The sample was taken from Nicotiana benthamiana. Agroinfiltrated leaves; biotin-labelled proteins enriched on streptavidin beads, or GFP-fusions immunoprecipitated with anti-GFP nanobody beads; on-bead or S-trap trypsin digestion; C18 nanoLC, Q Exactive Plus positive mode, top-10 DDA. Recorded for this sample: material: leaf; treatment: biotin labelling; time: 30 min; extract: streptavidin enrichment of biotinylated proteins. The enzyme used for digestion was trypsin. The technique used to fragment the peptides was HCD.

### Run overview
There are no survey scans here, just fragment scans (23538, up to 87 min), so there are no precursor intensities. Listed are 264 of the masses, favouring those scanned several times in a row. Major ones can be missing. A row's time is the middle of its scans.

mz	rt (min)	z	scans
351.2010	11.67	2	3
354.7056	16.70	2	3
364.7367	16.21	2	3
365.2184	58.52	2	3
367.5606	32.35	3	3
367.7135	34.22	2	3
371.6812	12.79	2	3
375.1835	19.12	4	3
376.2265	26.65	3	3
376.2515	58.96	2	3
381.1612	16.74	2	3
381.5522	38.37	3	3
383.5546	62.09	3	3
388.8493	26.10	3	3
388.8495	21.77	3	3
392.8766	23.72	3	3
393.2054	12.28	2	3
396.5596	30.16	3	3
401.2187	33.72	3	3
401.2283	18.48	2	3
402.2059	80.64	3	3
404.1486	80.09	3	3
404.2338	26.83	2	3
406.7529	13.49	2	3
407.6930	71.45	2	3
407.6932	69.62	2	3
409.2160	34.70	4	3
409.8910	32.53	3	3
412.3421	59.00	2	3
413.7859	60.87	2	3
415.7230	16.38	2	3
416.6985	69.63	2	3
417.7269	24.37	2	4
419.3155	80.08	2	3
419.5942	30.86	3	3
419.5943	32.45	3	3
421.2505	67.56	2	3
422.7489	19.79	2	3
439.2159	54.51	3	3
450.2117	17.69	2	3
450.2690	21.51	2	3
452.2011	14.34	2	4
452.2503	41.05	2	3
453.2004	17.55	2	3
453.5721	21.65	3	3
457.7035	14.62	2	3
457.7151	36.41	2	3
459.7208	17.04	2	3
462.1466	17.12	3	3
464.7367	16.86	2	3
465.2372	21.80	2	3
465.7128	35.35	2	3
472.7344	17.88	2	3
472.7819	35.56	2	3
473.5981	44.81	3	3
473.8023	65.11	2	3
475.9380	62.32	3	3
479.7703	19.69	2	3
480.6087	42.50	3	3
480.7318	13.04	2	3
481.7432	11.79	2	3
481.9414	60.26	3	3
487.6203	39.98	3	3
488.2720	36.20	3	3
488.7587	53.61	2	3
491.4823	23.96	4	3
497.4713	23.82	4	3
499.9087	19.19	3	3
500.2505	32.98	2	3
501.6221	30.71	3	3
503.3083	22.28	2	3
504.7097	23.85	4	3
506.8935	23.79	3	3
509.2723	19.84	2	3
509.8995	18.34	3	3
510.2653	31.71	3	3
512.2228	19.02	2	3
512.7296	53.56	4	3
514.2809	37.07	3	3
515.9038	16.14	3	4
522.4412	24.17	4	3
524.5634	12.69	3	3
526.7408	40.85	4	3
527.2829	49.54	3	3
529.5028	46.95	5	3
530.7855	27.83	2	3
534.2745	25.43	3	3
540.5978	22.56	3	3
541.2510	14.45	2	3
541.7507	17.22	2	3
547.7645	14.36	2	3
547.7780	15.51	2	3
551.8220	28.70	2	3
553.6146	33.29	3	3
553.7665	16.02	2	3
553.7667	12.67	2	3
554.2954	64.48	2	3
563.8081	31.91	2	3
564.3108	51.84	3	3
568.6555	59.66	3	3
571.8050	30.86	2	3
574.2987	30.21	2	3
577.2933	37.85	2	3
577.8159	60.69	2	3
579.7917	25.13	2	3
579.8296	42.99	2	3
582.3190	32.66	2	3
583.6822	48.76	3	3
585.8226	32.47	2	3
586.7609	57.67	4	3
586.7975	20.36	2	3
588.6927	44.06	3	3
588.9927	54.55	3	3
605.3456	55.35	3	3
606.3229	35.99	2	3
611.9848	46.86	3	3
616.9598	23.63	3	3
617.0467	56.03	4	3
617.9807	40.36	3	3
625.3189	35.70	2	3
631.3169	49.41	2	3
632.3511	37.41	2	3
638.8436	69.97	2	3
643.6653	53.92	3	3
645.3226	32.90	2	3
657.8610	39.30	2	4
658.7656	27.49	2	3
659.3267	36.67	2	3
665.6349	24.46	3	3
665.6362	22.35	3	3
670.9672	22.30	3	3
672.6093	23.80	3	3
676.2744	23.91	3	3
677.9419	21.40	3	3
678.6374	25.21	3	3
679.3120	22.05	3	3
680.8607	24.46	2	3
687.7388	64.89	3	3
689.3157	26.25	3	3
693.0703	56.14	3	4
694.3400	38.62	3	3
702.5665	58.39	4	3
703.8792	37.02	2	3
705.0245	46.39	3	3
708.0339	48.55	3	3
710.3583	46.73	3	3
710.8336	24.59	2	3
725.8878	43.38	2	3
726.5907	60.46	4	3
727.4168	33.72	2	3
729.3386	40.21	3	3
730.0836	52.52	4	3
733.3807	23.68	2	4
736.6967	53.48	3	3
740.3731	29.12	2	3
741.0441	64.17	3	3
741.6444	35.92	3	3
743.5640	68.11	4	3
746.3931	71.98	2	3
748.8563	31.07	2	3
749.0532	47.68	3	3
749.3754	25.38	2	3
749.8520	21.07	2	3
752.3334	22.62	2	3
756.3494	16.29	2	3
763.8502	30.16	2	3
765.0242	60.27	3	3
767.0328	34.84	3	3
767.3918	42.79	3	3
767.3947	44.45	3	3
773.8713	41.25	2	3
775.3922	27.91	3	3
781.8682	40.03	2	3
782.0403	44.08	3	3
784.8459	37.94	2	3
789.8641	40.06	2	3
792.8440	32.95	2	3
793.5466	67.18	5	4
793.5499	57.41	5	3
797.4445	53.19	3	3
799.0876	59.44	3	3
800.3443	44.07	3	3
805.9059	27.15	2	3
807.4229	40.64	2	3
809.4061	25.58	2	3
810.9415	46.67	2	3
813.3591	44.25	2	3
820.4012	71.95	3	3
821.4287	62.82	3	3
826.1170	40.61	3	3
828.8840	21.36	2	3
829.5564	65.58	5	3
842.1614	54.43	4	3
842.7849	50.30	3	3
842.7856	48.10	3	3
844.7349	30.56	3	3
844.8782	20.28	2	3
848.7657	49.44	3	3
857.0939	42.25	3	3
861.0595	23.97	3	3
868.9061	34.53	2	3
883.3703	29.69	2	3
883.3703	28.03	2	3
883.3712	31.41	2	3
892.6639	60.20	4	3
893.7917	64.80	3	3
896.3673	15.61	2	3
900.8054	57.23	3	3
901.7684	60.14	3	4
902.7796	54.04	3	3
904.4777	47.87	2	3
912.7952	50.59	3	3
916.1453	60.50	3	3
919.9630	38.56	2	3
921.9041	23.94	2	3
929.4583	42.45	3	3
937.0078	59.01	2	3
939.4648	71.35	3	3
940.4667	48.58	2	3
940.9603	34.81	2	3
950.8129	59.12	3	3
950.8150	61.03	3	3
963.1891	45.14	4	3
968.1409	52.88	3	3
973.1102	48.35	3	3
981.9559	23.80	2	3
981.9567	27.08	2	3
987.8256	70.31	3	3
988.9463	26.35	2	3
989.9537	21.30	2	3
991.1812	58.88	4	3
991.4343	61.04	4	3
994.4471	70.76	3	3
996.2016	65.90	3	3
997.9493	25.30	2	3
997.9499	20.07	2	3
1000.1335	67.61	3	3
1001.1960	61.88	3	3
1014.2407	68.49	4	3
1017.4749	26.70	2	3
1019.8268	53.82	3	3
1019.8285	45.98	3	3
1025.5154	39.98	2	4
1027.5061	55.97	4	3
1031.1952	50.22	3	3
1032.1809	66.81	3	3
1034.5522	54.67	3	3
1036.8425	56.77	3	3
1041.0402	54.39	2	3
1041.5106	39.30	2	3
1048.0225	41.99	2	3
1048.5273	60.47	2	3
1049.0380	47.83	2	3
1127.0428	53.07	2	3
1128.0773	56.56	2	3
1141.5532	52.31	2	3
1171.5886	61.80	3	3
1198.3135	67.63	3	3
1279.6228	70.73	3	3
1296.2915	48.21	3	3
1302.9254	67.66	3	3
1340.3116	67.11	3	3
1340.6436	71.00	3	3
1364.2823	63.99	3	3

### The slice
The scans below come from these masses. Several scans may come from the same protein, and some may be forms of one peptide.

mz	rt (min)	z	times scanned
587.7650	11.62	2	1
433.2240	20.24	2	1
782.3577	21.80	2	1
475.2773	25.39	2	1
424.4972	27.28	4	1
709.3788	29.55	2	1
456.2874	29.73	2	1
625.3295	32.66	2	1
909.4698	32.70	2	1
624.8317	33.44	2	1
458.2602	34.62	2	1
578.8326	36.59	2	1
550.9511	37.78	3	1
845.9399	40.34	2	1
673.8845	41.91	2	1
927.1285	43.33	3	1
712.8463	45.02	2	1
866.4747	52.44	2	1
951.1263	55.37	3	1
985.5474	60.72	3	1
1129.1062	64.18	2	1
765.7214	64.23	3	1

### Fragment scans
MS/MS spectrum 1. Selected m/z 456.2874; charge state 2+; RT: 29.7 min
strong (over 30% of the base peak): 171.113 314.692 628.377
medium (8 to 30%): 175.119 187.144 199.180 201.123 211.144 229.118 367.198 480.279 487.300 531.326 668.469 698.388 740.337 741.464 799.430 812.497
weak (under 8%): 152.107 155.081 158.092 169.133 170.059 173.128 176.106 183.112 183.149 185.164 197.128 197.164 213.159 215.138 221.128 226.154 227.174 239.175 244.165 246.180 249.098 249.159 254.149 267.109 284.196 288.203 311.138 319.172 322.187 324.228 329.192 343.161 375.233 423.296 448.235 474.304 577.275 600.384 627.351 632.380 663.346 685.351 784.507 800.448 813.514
Match: VALPGVLSR
Assignment confidence: firm, 99%
Protein: Protein DETOXIFICATION (LOC104224190, A0A1U7WIL1, Nicotiana sylvestris)
Explained peaks:
175.119: y1+ +R
375.233: y3+ +LS
474.304: y4+ +V
531.326: y5+ +G
628.377: y6+ +P
314.692: y6++
741.464: y7+ +L
812.497: y8+ +A
171.113: b2+ +VA
284.196: b3+ +L
158.092: y1-NH3+
155.081: int(PG)
173.128: int(LS-CO)
183.112: int(LS-H2O)
183.149: int(LP-CO)
185.164: int(VL-CO)
201.123: int(LS)
211.144: int(LP)
213.159: int(VL)
254.149: int(PGV)

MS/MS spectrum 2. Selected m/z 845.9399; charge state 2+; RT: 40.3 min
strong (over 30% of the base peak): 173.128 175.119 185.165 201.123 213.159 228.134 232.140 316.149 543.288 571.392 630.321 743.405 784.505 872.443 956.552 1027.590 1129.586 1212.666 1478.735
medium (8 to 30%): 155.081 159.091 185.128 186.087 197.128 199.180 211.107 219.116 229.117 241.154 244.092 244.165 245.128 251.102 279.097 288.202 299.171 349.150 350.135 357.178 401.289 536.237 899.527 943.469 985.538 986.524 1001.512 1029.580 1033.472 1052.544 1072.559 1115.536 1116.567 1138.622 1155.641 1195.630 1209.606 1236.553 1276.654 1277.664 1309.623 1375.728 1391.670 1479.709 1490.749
Match: SLDYGQAGDNVGLLLR
Assignment confidence: firm, 99%
Protein: Elongation factor Tu (LOC104235238, A0A1U7X8S3, Nicotiana sylvestris)
Explained peaks:
175.119: y1+ +R
288.202: y2+ +L
401.289: y3+ +L
571.392: y5+ +GL
784.505: y7+ +NV
899.527: y8+ +D
956.552: y9+ +G
1027.590: y10+ +A
1155.641: y11+ +Q
1212.666: y12+ +G
1375.728: y13+ +Y
1490.749: y14+ +D
201.123: b2+ +SL
316.149: b3+ +D
536.237: b5+ +YG
1138.622: y11-NH3+
1195.630: y12-NH3+
173.128: a2+
186.087: int(GQ)
229.117: int(LD)
244.092: int(AGD)
251.102: int(DY-CO)
279.097: int(DY)
349.150: int(YGQ)

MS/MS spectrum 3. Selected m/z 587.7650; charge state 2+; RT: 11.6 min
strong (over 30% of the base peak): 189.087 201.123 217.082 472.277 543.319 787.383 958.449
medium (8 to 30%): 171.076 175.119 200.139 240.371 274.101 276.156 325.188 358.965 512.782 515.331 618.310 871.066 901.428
Match: SEGNDEAPVEK
Assignment confidence: firm, 99%
Protein: Probable acyl-activating enzyme 17, peroxisomal (LOC104235824, A0A1U7XN84, Nicotiana sylvestris)
Explained peaks:
276.156: y2+ +EK
472.277: y4+ +PV
543.319: y5+ +A
787.383: y7+ +DE
901.428: y8+ +N
958.449: y9+ +G
217.082: b2+ +SE
274.101: b3+ +G
189.087: a2+

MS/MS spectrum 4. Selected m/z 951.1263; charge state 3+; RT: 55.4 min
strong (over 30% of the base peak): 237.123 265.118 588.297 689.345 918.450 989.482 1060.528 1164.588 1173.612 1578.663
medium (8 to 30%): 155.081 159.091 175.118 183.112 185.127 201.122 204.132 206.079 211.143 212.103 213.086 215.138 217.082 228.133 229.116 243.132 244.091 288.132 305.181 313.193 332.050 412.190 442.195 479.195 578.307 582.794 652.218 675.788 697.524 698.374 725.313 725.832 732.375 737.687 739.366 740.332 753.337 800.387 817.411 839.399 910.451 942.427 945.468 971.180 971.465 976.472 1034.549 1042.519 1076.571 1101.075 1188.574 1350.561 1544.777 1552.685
Match: TYFGN[+0.9840]GVSFGDGFVEVLAATQTPGETGK isolated at M+1
Assignment confidence: good, 90%
Protein: Glucose-1-phosphate adenylyltransferase (LOC104215019, A0A1U7VDM6, Nicotiana sylvestris)
Explained peaks:
204.132: y2+ +GK
305.181: y3+ +T
588.297: y6+ +PGE
689.345: y7+ +T
817.411: y8+ +Q
918.450: y9+ +T
989.482: y10+ +A
1060.528: y11+ +A
1173.612: y12+ +L
910.451: y18++
265.118: b2+ +TY
412.190: b3+ +F
740.332: b7+
1350.561: b13+
1578.663: b15+ +VE
800.387: y8-NH3+
971.465: y10-H2O+
1042.519: y11-H2O+
578.307: y12-H2O++
237.123: a2+
155.081: int(PG)
185.127: int(LA)
201.122: int(VE-CO)
229.116: int(VE)
442.195: int(PGETG)

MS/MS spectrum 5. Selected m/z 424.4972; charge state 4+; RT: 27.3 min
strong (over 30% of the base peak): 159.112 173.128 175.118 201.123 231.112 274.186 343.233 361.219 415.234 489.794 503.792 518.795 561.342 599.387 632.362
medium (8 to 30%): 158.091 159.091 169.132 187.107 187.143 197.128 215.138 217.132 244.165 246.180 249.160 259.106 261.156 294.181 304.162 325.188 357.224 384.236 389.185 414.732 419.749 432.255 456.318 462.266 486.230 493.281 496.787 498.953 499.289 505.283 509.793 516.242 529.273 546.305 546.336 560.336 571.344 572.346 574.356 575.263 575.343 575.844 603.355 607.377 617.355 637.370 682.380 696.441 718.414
Match: SIRPLDRPTINASVR
Assignment confidence: firm, 99%
Protein: a variant or close relative of Pyruvate dehydrogenase E1 component subunit beta (LOC104229379, A0A1U7WP28, Nicotiana sylvestris)
Explained peaks:
175.118: y1+ +R
274.186: y2+ +V
361.219: y3+ +S
432.255: y4+ +A
546.305: y5+ +N
498.953: y13+++
201.123: b2+ +SI
357.224: b3+ +R
682.380: b6+ +PLD
419.749: b7++ +R
518.795: b9++ +PT
575.343: b10++ +I
632.362: b11++ +N
158.091: y1-NH3+
415.234: y4-NH3+
529.273: y5-NH3+
509.793: b9-H2O++
173.128: a2+
499.289: y13+++ isotope
575.844: b10++ isotope

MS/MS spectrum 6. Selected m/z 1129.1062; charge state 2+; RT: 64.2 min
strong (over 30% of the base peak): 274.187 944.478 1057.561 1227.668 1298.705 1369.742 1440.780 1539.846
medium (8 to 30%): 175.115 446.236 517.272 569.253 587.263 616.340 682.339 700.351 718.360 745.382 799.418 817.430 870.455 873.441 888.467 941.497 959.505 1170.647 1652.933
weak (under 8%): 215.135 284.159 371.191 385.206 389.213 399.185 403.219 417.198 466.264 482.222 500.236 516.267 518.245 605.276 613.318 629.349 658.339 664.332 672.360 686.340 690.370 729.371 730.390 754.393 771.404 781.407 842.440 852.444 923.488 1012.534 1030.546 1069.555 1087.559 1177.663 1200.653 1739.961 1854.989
Match: STLTDSLVAAAGIIAQEVAGDVR
Assignment confidence: firm, 99%
Protein: Elongation factor 2 (LOC104247157, A0A1U7YHJ7, Nicotiana sylvestris)
Explained peaks:
274.187: y2+ +VR
389.213: y3+ +D
446.236: y4+ +G
517.272: y5+ +A
616.340: y6+ +V
745.382: y7+ +E
873.441: y8+ +Q
944.478: y9+ +A
1057.561: y10+ +I
1170.647: y11+ +I
1227.668: y12+ +G
1298.705: y13+ +A
1369.742: y14+ +A
1440.780: y15+ +A
1539.846: y16+ +V
1652.933: y17+ +L
1739.961: y18+ +S
1854.989: y19+ +D
403.219: b4+
518.245: b5+ +D
605.276: b6+ +S
718.360: b7+ +L
817.430: b8+ +V
888.467: b9+ +A
959.505: b10+ +A
1030.546: b11+ +A
1087.559: b12+ +G
1200.653: b13+ +I
284.159: b3-H2O+
385.206: b4-H2O+
500.236: b5-H2O+
587.263: b6-H2O+
700.351: b7-H2O+
799.418: b8-H2O+
870.455: b9-H2O+
941.497: b10-H2O+
1012.534: b11-H2O+
1069.555: b12-H2O+
690.370: a7+
417.198: int(LTDS)

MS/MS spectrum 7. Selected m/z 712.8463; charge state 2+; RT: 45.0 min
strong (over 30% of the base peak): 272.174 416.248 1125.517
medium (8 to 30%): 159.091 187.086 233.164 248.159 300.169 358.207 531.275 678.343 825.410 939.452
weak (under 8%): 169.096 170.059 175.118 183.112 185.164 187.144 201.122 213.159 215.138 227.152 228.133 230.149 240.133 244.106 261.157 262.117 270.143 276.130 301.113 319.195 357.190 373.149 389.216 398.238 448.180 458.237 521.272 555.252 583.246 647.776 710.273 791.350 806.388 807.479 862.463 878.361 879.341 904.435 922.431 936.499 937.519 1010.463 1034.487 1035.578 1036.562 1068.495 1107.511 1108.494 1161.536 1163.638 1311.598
Match: LWGENFFDPATK
Assignment confidence: firm, 99%
Protein: Elongation factor 2 (LOC104247157, A0A1U7YHJ7, Nicotiana sylvestris)
Explained peaks:
248.159: y2+ +TK
319.195: y3+ +A
416.248: y4+ +P
531.275: y5+ +D
678.343: y6+ +F
825.410: y7+ +F
939.452: y8+ +N
1068.495: y9+ +E
1125.517: y10+ +G
1311.598: y11+ +W
300.169: b2+ +LW
357.190: b3+ +G
230.149: y2-H2O+
398.238: y4-H2O+
922.431: y8-NH3+
1107.511: y10-H2O+
1108.494: y10-NH3+
583.246: b5-NH3+
272.174: a2+
169.096: int(PA)
244.106: int(WG)
262.117: int(NF)
270.143: int(PAT)
301.113: int(GEN)
373.149: int(WGE)
448.180: int(GENF)
159.091: imm(W)
Likely co-fragmented peptide: KEFEQEIEQLEVLYPNK/3 at m/z 712.70, with y2+ 261.157, y3+ 358.207, y4+ 521.272, b6+ 791.350, y7+ 862.463, b7+ 904.435, b9+ 1161.536

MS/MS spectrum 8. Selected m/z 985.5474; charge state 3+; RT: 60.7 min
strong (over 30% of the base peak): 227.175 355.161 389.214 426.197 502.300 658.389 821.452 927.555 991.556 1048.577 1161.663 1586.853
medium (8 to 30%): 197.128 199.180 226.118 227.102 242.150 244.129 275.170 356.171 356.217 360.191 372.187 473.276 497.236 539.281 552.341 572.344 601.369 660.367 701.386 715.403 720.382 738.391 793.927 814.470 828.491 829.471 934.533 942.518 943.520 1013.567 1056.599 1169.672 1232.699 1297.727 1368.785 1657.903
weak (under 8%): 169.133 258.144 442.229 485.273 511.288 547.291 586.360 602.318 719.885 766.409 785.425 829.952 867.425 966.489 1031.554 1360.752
Match: LLEPVYLVEIQAPEQALGGIYGVLNQK
Assignment confidence: firm, 99%
Protein: Elongation factor 2 (LOC104247157, A0A1U7YHJ7, Nicotiana sylvestris)
Explained peaks:
275.170: y2+ +QK
389.214: y3+ +N
502.300: y4+ +L
601.369: y5+ +V
658.389: y6+ +G
821.452: y7+ +Y
934.533: y8+ +I
991.556: y9+ +G
1048.577: y10+ +G
1161.663: y11+ +L
1232.699: y12+ +A
1360.752: y13+ +Q
1586.853: y15+ +PE
793.927: y15++
1657.903: y16+ +A
227.175: b2+ +LL
356.217: b3+ +E
552.341: b5+ +PV
715.403: b6+ +Y
828.491: b7+ +L
927.555: b8+ +V
1056.599: b9+ +E
1169.672: b10+ +I
1297.727: b11+ +Q
1368.785: b12+ +A
258.144: y2-NH3+
372.187: y3-NH3+
485.273: y4-NH3+
1031.554: y10-NH3+
785.425: y15-NH3++
199.180: a2+
169.133: int(PV-CO)
197.128: int(PV)
227.102: int(EP)
242.150: int(IQ)
355.161: int(PEQ)
360.191: int(PVY)
426.197: int(QAPE)
442.229: int(EIQA)
473.276: int(PVYL)
539.281: int(PEQAL)
572.344: int(PVYLV)
701.386: int(PVYLVE)

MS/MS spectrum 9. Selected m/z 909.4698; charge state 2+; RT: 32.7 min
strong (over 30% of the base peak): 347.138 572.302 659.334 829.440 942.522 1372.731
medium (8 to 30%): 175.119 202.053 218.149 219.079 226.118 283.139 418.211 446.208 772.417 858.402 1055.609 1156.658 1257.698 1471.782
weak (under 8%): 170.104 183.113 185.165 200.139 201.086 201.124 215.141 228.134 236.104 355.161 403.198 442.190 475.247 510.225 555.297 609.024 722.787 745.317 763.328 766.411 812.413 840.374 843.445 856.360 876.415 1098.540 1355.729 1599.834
Match: AM[+15.9949]QVDTTLIGLSPQEAK
Assignment confidence: firm, 99%
Protein: Glucose-1-phosphate adenylyltransferase (LOC104215019, A0A1U7VDM6, Nicotiana sylvestris)
Explained peaks:
218.149: y2+ +AK
475.247: y4+ +QE
572.302: y5+ +P
659.334: y6+ +S
772.417: y7+ +L
829.440: y8+ +G
942.522: y9+ +I
1055.609: y10+ +L
1156.658: y11+ +T
1257.698: y12+ +T
1372.731: y13+ +D
1471.782: y14+ +V
219.079: b2+ +AM[+15.9949]
347.138: b3+ +Q
446.208: b4+ +V
763.328: b7+ +DTT
876.415: b8+ +L
200.139: y2-H2O+
201.124: y2-NH3+
812.413: y8-NH3+
283.139: b3-CH4SO+
745.317: b7-H2O+
858.402: b8-H2O+
418.211: a4+
201.086: int(EA)
226.118: int(PQ)
228.134: int(QV)
355.161: int(PQE)
442.190: int(SPQE)

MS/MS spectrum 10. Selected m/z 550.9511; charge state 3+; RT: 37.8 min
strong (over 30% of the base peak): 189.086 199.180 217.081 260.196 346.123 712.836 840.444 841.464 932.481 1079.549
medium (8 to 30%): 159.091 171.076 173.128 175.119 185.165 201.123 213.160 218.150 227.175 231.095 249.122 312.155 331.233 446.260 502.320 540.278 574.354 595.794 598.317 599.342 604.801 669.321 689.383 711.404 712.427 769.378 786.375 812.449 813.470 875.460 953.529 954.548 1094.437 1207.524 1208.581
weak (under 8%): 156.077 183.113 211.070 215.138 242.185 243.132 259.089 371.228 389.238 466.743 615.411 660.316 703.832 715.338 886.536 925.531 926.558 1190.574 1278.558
Match: ILSEEFGWDKDLAK
Assignment confidence: firm, 99%
Protein: Elongation factor 2 (LOC104247157, A0A1U7YHJ7, Nicotiana sylvestris)
Explained peaks:
218.150: y2+ +AK
331.233: y3+ +L
446.260: y4+ +D
574.354: y5+ +K
689.383: y6+ +D
875.460: y7+ +W
932.481: y8+ +G
466.743: y8++
1079.549: y9+ +F
540.278: y9++
1208.581: y10+ +E
604.801: y10++
669.321: y11++ +E
712.836: y12++ +S
769.378: y13++ +L
227.175: b2+ +IL
201.123: y2-NH3+
1190.574: y10-H2O+
595.794: y10-H2O++
660.316: y11-H2O++
703.832: y12-H2O++
199.180: a2+
189.086: int(SE-CO)
217.081: int(SE)
346.123: int(SEE)
159.091: imm(W)

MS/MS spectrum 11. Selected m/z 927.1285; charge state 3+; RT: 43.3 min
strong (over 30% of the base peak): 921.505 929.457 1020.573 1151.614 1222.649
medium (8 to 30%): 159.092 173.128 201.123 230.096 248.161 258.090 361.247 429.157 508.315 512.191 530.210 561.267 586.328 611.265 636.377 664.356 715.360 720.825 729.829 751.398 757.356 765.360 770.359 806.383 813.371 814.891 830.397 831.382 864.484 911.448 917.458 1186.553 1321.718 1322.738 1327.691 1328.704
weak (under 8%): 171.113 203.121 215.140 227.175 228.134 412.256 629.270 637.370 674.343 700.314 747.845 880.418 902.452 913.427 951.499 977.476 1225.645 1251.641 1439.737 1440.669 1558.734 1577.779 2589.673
Match: KQETVEDVPC[+57.0215]GNTVAMVGLDQFITK
Assignment confidence: firm, 99%
Protein: Elongation factor 2 (LOC104247157, A0A1U7YHJ7, Nicotiana sylvestris)
Explained peaks:
248.161: y2+ +TK
361.247: y3+ +I
508.315: y4+ +F
636.377: y5+ +Q
751.398: y6+ +D
864.484: y7+ +L
921.505: y8+ +G
1020.573: y9+ +V
1151.614: y10+ +M
1222.649: y11+ +A
1321.718: y12+ +V
586.328: b5+
715.360: b6+ +E
830.397: b7+ +D
929.457: b8+ +V
1186.553: b10+ +PC[+57.0215]
729.829: b13++ +GNT
814.891: b15++ +VA
880.418: b16++ +M
917.458: y17-NH3++
813.371: b7-NH3+
911.448: b8-H2O+
1440.669: b13-H2O+
720.825: b13-H2O++
770.359: b14-H2O++
806.383: b15-NH3++
171.113: int(VA)
173.128: int(TV-CO)
201.123: int(TV)
215.140: int(IT)
230.096: int(PC[+57.0215]-CO)
258.090: int(PC[+57.0215])
429.157: int(PC[+57.0215]GN)
629.270: int(PC[+57.0215]GNTV)

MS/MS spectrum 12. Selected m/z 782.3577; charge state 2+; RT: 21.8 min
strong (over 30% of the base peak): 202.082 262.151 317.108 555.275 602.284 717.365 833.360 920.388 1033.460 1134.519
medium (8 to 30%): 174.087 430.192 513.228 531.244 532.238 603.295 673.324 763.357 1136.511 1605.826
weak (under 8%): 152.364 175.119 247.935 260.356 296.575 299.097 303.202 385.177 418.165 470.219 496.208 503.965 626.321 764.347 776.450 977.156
Match: NSDITLSC[+57.0215]APAGDSR
Assignment confidence: firm, 99%
Protein: a variant or close relative of Glucose-1-phosphate adenylyltransferase (LOC104215019, A0A1U7VDM6, Nicotiana sylvestris)
Explained peaks:
175.119: y1+ +R
262.151: y2+ +S
602.284: y6+
673.324: y7+ +A
833.360: y8+ +C[+57.0215]
920.388: y9+ +S
1033.460: y10+ +L
1134.519: y11+ +T
202.082: b2+ +NS
317.108: b3+ +D
430.192: b4+ +I
531.244: b5+ +T
299.097: b3-H2O+
513.228: b5-H2O+
626.321: b6-H2O+
174.087: a2+

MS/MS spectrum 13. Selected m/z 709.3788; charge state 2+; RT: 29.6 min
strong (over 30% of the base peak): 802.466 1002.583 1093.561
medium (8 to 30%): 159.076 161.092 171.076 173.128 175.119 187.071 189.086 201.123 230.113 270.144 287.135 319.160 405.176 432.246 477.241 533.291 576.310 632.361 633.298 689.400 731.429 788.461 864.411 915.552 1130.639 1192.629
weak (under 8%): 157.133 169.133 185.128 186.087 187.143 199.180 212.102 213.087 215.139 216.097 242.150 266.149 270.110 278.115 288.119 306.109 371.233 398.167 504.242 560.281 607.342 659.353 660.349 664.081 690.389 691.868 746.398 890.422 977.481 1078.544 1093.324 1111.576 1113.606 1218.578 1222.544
Match: GETQSLAVVTLGDK
Assignment confidence: firm, 99%
Protein: polyribonucleotide nucleotidyltransferase (LOC104212045, A0A1U7UU01, Nicotiana sylvestris)
Explained peaks:
319.160: y3+ +GDK
432.246: y4+ +L
533.291: y5+ +T
632.361: y6+ +V
731.429: y7+ +V
802.466: y8+ +A
915.552: y9+ +L
1002.583: y10+ +S
1130.639: y11+ +Q
187.071: b2+ +GE
288.119: b3+ +T
1113.606: y11-NH3+
607.342: y12-H2O++
270.110: b3-H2O+
398.167: b4-H2O+
159.076: a2+

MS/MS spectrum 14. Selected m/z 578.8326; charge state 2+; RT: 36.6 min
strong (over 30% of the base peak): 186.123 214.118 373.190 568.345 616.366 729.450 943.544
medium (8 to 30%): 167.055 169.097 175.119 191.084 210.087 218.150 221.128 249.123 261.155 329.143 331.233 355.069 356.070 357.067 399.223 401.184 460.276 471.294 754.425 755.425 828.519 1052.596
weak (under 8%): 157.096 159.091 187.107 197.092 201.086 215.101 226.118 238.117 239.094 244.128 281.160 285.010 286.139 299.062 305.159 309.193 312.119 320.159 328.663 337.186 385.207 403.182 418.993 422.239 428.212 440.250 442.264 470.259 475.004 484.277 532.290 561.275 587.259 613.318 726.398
Match: NVDVLGVELAK
Assignment confidence: firm, 99%
Protein: Lysophospholipid acyltransferase 1-like (LOC104215917, A0A1U7VGX9, Nicotiana sylvestris)
Explained peaks:
218.150: y2+ +AK
331.233: y3+ +L
460.276: y4+ +E
616.366: y6+ +GV
729.450: y7+ +L
828.519: y8+ +V
943.544: y9+ +D
214.118: b2+ +NV
329.143: b3+ +D
428.212: b4+ +V
442.264: y4-H2O+
197.092: b2-NH3+
312.119: b3-NH3+
186.123: a2+
157.096: int(GV)
187.107: int(VD-CO)
215.101: int(VD)
286.139: int(GVE)
385.207: int(DVLG)
399.223: int(LGVE)

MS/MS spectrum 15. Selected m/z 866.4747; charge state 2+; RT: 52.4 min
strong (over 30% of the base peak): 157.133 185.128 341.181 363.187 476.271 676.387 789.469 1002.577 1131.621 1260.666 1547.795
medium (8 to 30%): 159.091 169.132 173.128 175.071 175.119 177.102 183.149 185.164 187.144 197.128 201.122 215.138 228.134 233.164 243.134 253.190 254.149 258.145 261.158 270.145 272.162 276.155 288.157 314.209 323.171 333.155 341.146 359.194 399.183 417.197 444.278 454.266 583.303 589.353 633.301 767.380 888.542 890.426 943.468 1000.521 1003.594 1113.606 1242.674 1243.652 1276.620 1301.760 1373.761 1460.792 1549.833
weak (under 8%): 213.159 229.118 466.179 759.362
Match: ALSSLEENVISILSEK
Assignment confidence: firm, 99%
Protein: polyribonucleotide nucleotidyltransferase (LOC104212045, A0A1U7UU01, Nicotiana sylvestris)
Explained peaks:
276.155: y2+ +EK
363.187: y3+ +S
476.271: y4+ +L
589.353: y5+ +I
676.387: y6+ +S
789.469: y7+ +I
888.542: y8+ +V
1002.577: y9+ +N
1131.621: y10+ +E
1260.666: y11+ +E
1373.761: y12+ +L
1460.792: y13+ +S
1547.795: y14+ +S
185.128: b2+ +AL
272.162: b3+ +S
359.194: b4+ +S
943.468: b9+
258.145: y2-H2O+
1113.606: y10-H2O+
1242.674: y11-H2O+
1243.652: y11-NH3+
254.149: b3-H2O+
341.181: b4-H2O+
454.266: b5-H2O+
583.303: b6-H2O+
157.133: a2+
173.128: int(LS-CO)
175.071: int(SS)
185.164: int(VI-CO)
201.122: int(LS)
213.159: int(VI)
215.138: int(LE-CO)
243.134: int(LE)
270.145: int(LSS-H2O)
288.157: int(LSS)
314.209: int(ISI)
417.197: int(SSLE)

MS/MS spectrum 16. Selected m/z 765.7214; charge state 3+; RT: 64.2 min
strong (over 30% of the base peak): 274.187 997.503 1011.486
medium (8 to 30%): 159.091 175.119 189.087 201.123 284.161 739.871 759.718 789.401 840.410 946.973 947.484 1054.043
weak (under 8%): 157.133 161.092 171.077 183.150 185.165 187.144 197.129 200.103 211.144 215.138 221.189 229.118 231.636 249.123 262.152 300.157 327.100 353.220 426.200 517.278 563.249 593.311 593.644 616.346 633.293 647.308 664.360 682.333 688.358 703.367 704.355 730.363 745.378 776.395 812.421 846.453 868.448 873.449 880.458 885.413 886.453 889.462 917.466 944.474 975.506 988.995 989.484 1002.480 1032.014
Match: no confident match

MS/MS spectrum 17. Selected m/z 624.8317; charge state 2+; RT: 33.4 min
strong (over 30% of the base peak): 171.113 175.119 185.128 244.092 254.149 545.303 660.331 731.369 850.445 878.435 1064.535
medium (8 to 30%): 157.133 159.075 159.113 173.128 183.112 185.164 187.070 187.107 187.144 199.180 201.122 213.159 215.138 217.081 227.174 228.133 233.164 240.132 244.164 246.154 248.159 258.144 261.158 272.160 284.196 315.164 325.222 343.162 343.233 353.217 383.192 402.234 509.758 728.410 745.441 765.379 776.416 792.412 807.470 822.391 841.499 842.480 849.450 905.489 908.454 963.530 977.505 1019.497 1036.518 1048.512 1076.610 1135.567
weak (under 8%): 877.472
Match: LASVFADGLEAR
Assignment confidence: firm, 99%
Protein: Scarecrow-like protein 14 (LOC104216487, A0A1U7V9X2, Nicotiana sylvestris)
Explained peaks:
175.119: y1+ +R
246.154: y2+ +A
545.303: y5+ +GLE
660.331: y6+ +D
731.369: y7+ +A
878.435: y8+ +F
977.505: y9+ +V
1064.535: y10+ +S
1135.567: y11+ +A
185.128: b2+ +LA
272.160: b3+ +S
254.149: b3-H2O+
353.217: b4-H2O+
157.133: a2+
244.164: a3+
159.075: int(AS)
159.113: int(SV-CO)
171.113: int(GL)
187.070: int(AD)
187.107: int(SV)
240.132: int(ASV-H2O)
244.092: int(ADG)
258.144: int(ASV)

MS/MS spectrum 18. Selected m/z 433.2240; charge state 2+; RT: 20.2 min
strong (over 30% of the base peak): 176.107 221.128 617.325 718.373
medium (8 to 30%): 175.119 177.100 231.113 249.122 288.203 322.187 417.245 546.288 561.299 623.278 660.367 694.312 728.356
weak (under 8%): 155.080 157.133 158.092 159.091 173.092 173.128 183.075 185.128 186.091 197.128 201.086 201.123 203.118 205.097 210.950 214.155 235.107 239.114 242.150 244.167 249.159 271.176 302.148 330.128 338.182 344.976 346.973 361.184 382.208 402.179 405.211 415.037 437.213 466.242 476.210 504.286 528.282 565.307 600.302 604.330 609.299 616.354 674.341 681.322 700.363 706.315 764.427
Match: FTAEELR
Assignment confidence: firm, 99%
Protein: Elongation factor 2 (LOC104247157, A0A1U7YHJ7, Nicotiana sylvestris)
Explained peaks:
175.119: y1+ +R
288.203: y2+ +L
417.245: y3+ +E
546.288: y4+ +E
617.325: y5+ +A
718.373: y6+ +T
249.122: b2+ +FT
158.092: y1-NH3+
271.176: y2-NH3+
528.282: y4-H2O+
600.302: y5-NH3+
700.363: y6-H2O+
231.113: b2-H2O+
302.148: b3-H2O+
221.128: a2+
155.080: int(TA-H2O)
173.092: int(TA)
183.075: int(AE-H2O)
201.086: int(AE)
330.128: int(AEE)

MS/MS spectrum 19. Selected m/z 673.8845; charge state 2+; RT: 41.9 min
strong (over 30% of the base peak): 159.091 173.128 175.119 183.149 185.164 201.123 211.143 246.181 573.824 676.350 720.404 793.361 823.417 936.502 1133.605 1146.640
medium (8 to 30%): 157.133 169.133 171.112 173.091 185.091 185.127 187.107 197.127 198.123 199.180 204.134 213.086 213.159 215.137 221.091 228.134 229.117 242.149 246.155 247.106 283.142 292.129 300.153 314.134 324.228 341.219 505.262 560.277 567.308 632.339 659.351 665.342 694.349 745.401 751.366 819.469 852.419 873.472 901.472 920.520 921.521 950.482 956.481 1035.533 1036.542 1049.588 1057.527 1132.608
Match: TVPLLFSEVDVK
Assignment confidence: firm, 99%
Protein: polyribonucleotide nucleotidyltransferase (LOC104212045, A0A1U7UU01, Nicotiana sylvestris)
Explained peaks:
246.181: y2+ +VK
676.350: y6+
823.417: y7+ +F
936.502: y8+ +L
1049.588: y9+ +L
1146.640: y10+ +P
573.824: y10++
201.123: b2+ +TV
173.128: a2+
324.228: int(PLL)

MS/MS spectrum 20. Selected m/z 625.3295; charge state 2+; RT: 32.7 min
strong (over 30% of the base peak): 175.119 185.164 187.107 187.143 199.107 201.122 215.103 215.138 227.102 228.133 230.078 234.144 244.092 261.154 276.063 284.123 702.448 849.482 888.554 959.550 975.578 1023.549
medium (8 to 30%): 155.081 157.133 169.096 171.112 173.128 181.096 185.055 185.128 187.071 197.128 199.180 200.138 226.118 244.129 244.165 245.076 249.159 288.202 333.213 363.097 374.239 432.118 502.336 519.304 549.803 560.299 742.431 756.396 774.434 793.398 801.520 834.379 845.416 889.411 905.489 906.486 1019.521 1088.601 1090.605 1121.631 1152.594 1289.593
Match: PEGPLM[+15.9949]LYVSK
Assignment confidence: firm, 99%
Protein: Elongation factor 2 (LOC104247157, A0A1U7YHJ7, Nicotiana sylvestris)
Explained peaks:
234.144: y2+ +SK
333.213: y3+ +V
756.396: y6+ +M[+15.9949]LY
1023.549: y9+ +GPL
1152.594: y10+ +E
227.102: b2+ +PE
284.123: b3+ +G
959.550: y9-CH4SO+
1088.601: y10-CH4SO+
199.107: a2+

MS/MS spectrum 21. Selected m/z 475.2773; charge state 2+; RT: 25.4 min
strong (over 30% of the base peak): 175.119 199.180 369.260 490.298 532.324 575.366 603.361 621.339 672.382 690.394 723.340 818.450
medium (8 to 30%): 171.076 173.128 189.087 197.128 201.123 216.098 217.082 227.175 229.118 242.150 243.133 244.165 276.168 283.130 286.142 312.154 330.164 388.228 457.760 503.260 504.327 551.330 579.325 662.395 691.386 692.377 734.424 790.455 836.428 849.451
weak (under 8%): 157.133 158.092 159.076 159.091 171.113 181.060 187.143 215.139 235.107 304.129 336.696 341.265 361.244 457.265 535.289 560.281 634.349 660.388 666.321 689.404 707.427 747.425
Match: RVIYASQL
Assignment confidence: firm, 98%
Protein: Elongation factor 2 (LOC104247157, A0A1U7YHJ7, Nicotiana sylvestris)
Explained peaks:
369.260: b3+ +RVI
532.324: b4+ +Y
603.361: b5+ +A
690.394: b6+ +S
818.450: b7+ +Q
242.150: y2-H2O+
243.133: y2-NH3+
330.164: y3-NH3+
672.382: b6-H2O+
336.696: b6-H2O++
341.265: a3+
504.327: a4+
575.366: a5+
662.395: a6+
790.455: a7+

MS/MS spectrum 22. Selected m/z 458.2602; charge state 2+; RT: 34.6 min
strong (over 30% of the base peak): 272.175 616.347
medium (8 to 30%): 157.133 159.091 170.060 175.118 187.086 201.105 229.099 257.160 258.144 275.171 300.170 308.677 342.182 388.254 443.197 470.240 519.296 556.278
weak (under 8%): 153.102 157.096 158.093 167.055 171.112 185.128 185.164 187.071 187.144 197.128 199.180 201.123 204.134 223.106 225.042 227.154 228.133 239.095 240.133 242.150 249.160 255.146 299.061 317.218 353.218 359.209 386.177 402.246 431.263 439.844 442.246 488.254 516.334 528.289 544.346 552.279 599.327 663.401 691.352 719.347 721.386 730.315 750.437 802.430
Match: LWPMLQK
Assignment confidence: good, 90%
Protein: Elongation factor 2 (LOC104247157, A0A1U7YHJ7, Nicotiana sylvestris)
Explained peaks:
275.171: y2+ +QK
388.254: y3+ +L
519.296: y4+ +M
616.347: y5+ +P
308.677: y5++
802.430: y6+ +W
300.170: b2+ +LW
257.160: y2-H2O+
258.144: y2-NH3+
599.327: y5-NH3+
272.175: a2+
201.105: int(PM-CO)
229.099: int(PM)
242.150: int(LQ)
342.182: int(PML)
470.240: int(PMLQ)
159.091: imm(W)

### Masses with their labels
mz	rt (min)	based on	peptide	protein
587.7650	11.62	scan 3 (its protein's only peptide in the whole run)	SEGNDEAPVEK	Probable acyl-activating enzyme 17, peroxisomal (A0A1U7XN84) (rests on one peptide)
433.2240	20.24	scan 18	FTAEELR	Elongation factor 2 (A0A1U7YHJ7)
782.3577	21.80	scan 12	NSDITLSC[+57.0215]APAGDSR	a variant or close relative of Glucose-1-phosphate adenylyltransferase (A0A1U7VDM6)
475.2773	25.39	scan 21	RVIYASQL	Elongation factor 2 (A0A1U7YHJ7)
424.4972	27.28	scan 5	SIRPLDRPTINASVR	a variant or close relative of Pyruvate dehydrogenase E1 component subunit beta (A0A1U7WP28)
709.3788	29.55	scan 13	GETQSLAVVTLGDK	polyribonucleotide nucleotidyltransferase (A0A1U7UU01)
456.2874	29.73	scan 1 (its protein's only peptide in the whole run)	VALPGVLSR	Protein DETOXIFICATION (A0A1U7WIL1) (rests on one peptide)
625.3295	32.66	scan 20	PEGPLM[+15.9949]LYVSK	Elongation factor 2 (A0A1U7YHJ7)
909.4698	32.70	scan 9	AM[+15.9949]QVDTTLIGLSPQEAK	Glucose-1-phosphate adenylyltransferase (A0A1U7VDM6)
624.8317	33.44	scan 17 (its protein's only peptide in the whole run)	LASVFADGLEAR	Scarecrow-like protein 14 (A0A1U7V9X2) (rests on one peptide)
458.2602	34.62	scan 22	LWPMLQK	Elongation factor 2 (A0A1U7YHJ7)
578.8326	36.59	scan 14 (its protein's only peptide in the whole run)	NVDVLGVELAK	Lysophospholipid acyltransferase 1-like (A0A1U7VGX9) (rests on one peptide)
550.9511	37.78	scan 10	ILSEEFGWDKDLAK	Elongation factor 2 (A0A1U7YHJ7)
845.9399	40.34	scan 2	SLDYGQAGDNVGLLLR	Elongation factor Tu (A0A1U7X8S3)
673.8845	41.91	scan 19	TVPLLFSEVDVK	polyribonucleotide nucleotidyltransferase (A0A1U7UU01)
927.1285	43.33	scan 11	KQETVEDVPC[+57.0215]GNTVAMVGLDQFITK	Elongation factor 2 (A0A1U7YHJ7)
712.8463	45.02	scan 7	LWGENFFDPATK	Elongation factor 2 (A0A1U7YHJ7)
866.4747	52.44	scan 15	ALSSLEENVISILSEK	polyribonucleotide nucleotidyltransferase (A0A1U7UU01)
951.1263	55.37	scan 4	TYFGN[+0.9840]GVSFGDGFVEVLAATQTPGETGK isolated at M+1	Glucose-1-phosphate adenylyltransferase (A0A1U7VDM6)
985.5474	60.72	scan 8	LLEPVYLVEIQAPEQALGGIYGVLNQK	Elongation factor 2 (A0A1U7YHJ7)
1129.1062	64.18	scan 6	STLTDSLVAAAGIIAQEVAGDVR	Elongation factor 2 (A0A1U7YHJ7)
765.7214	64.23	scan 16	unknown	-

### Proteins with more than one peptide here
- Scans 4, 9 and 12: 3 peptides of Glucose-1-phosphate adenylyltransferase (LOC104215019, A0A1U7VDM6, Nicotiana sylvestris) or of its close relatives.
- Scans 6, 7, 8, 10, 11, 18, 20, 21 and 22: 9 peptides of Elongation factor 2 (LOC104247157, A0A1U7YHJ7, Nicotiana sylvestris). These scans cover residues 4-10, 33-55, 244-255, 294-300, 372-382, 439-463, 619-632, 712-719 and 725-751 of its 850 residues.
- Scans 13, 15 and 19: 3 peptides of polyribonucleotide nucleotidyltransferase (LOC104212045, A0A1U7UU01, Nicotiana sylvestris). These scans cover residues 354-369, 416-427 and 479-492 of its 943 residues.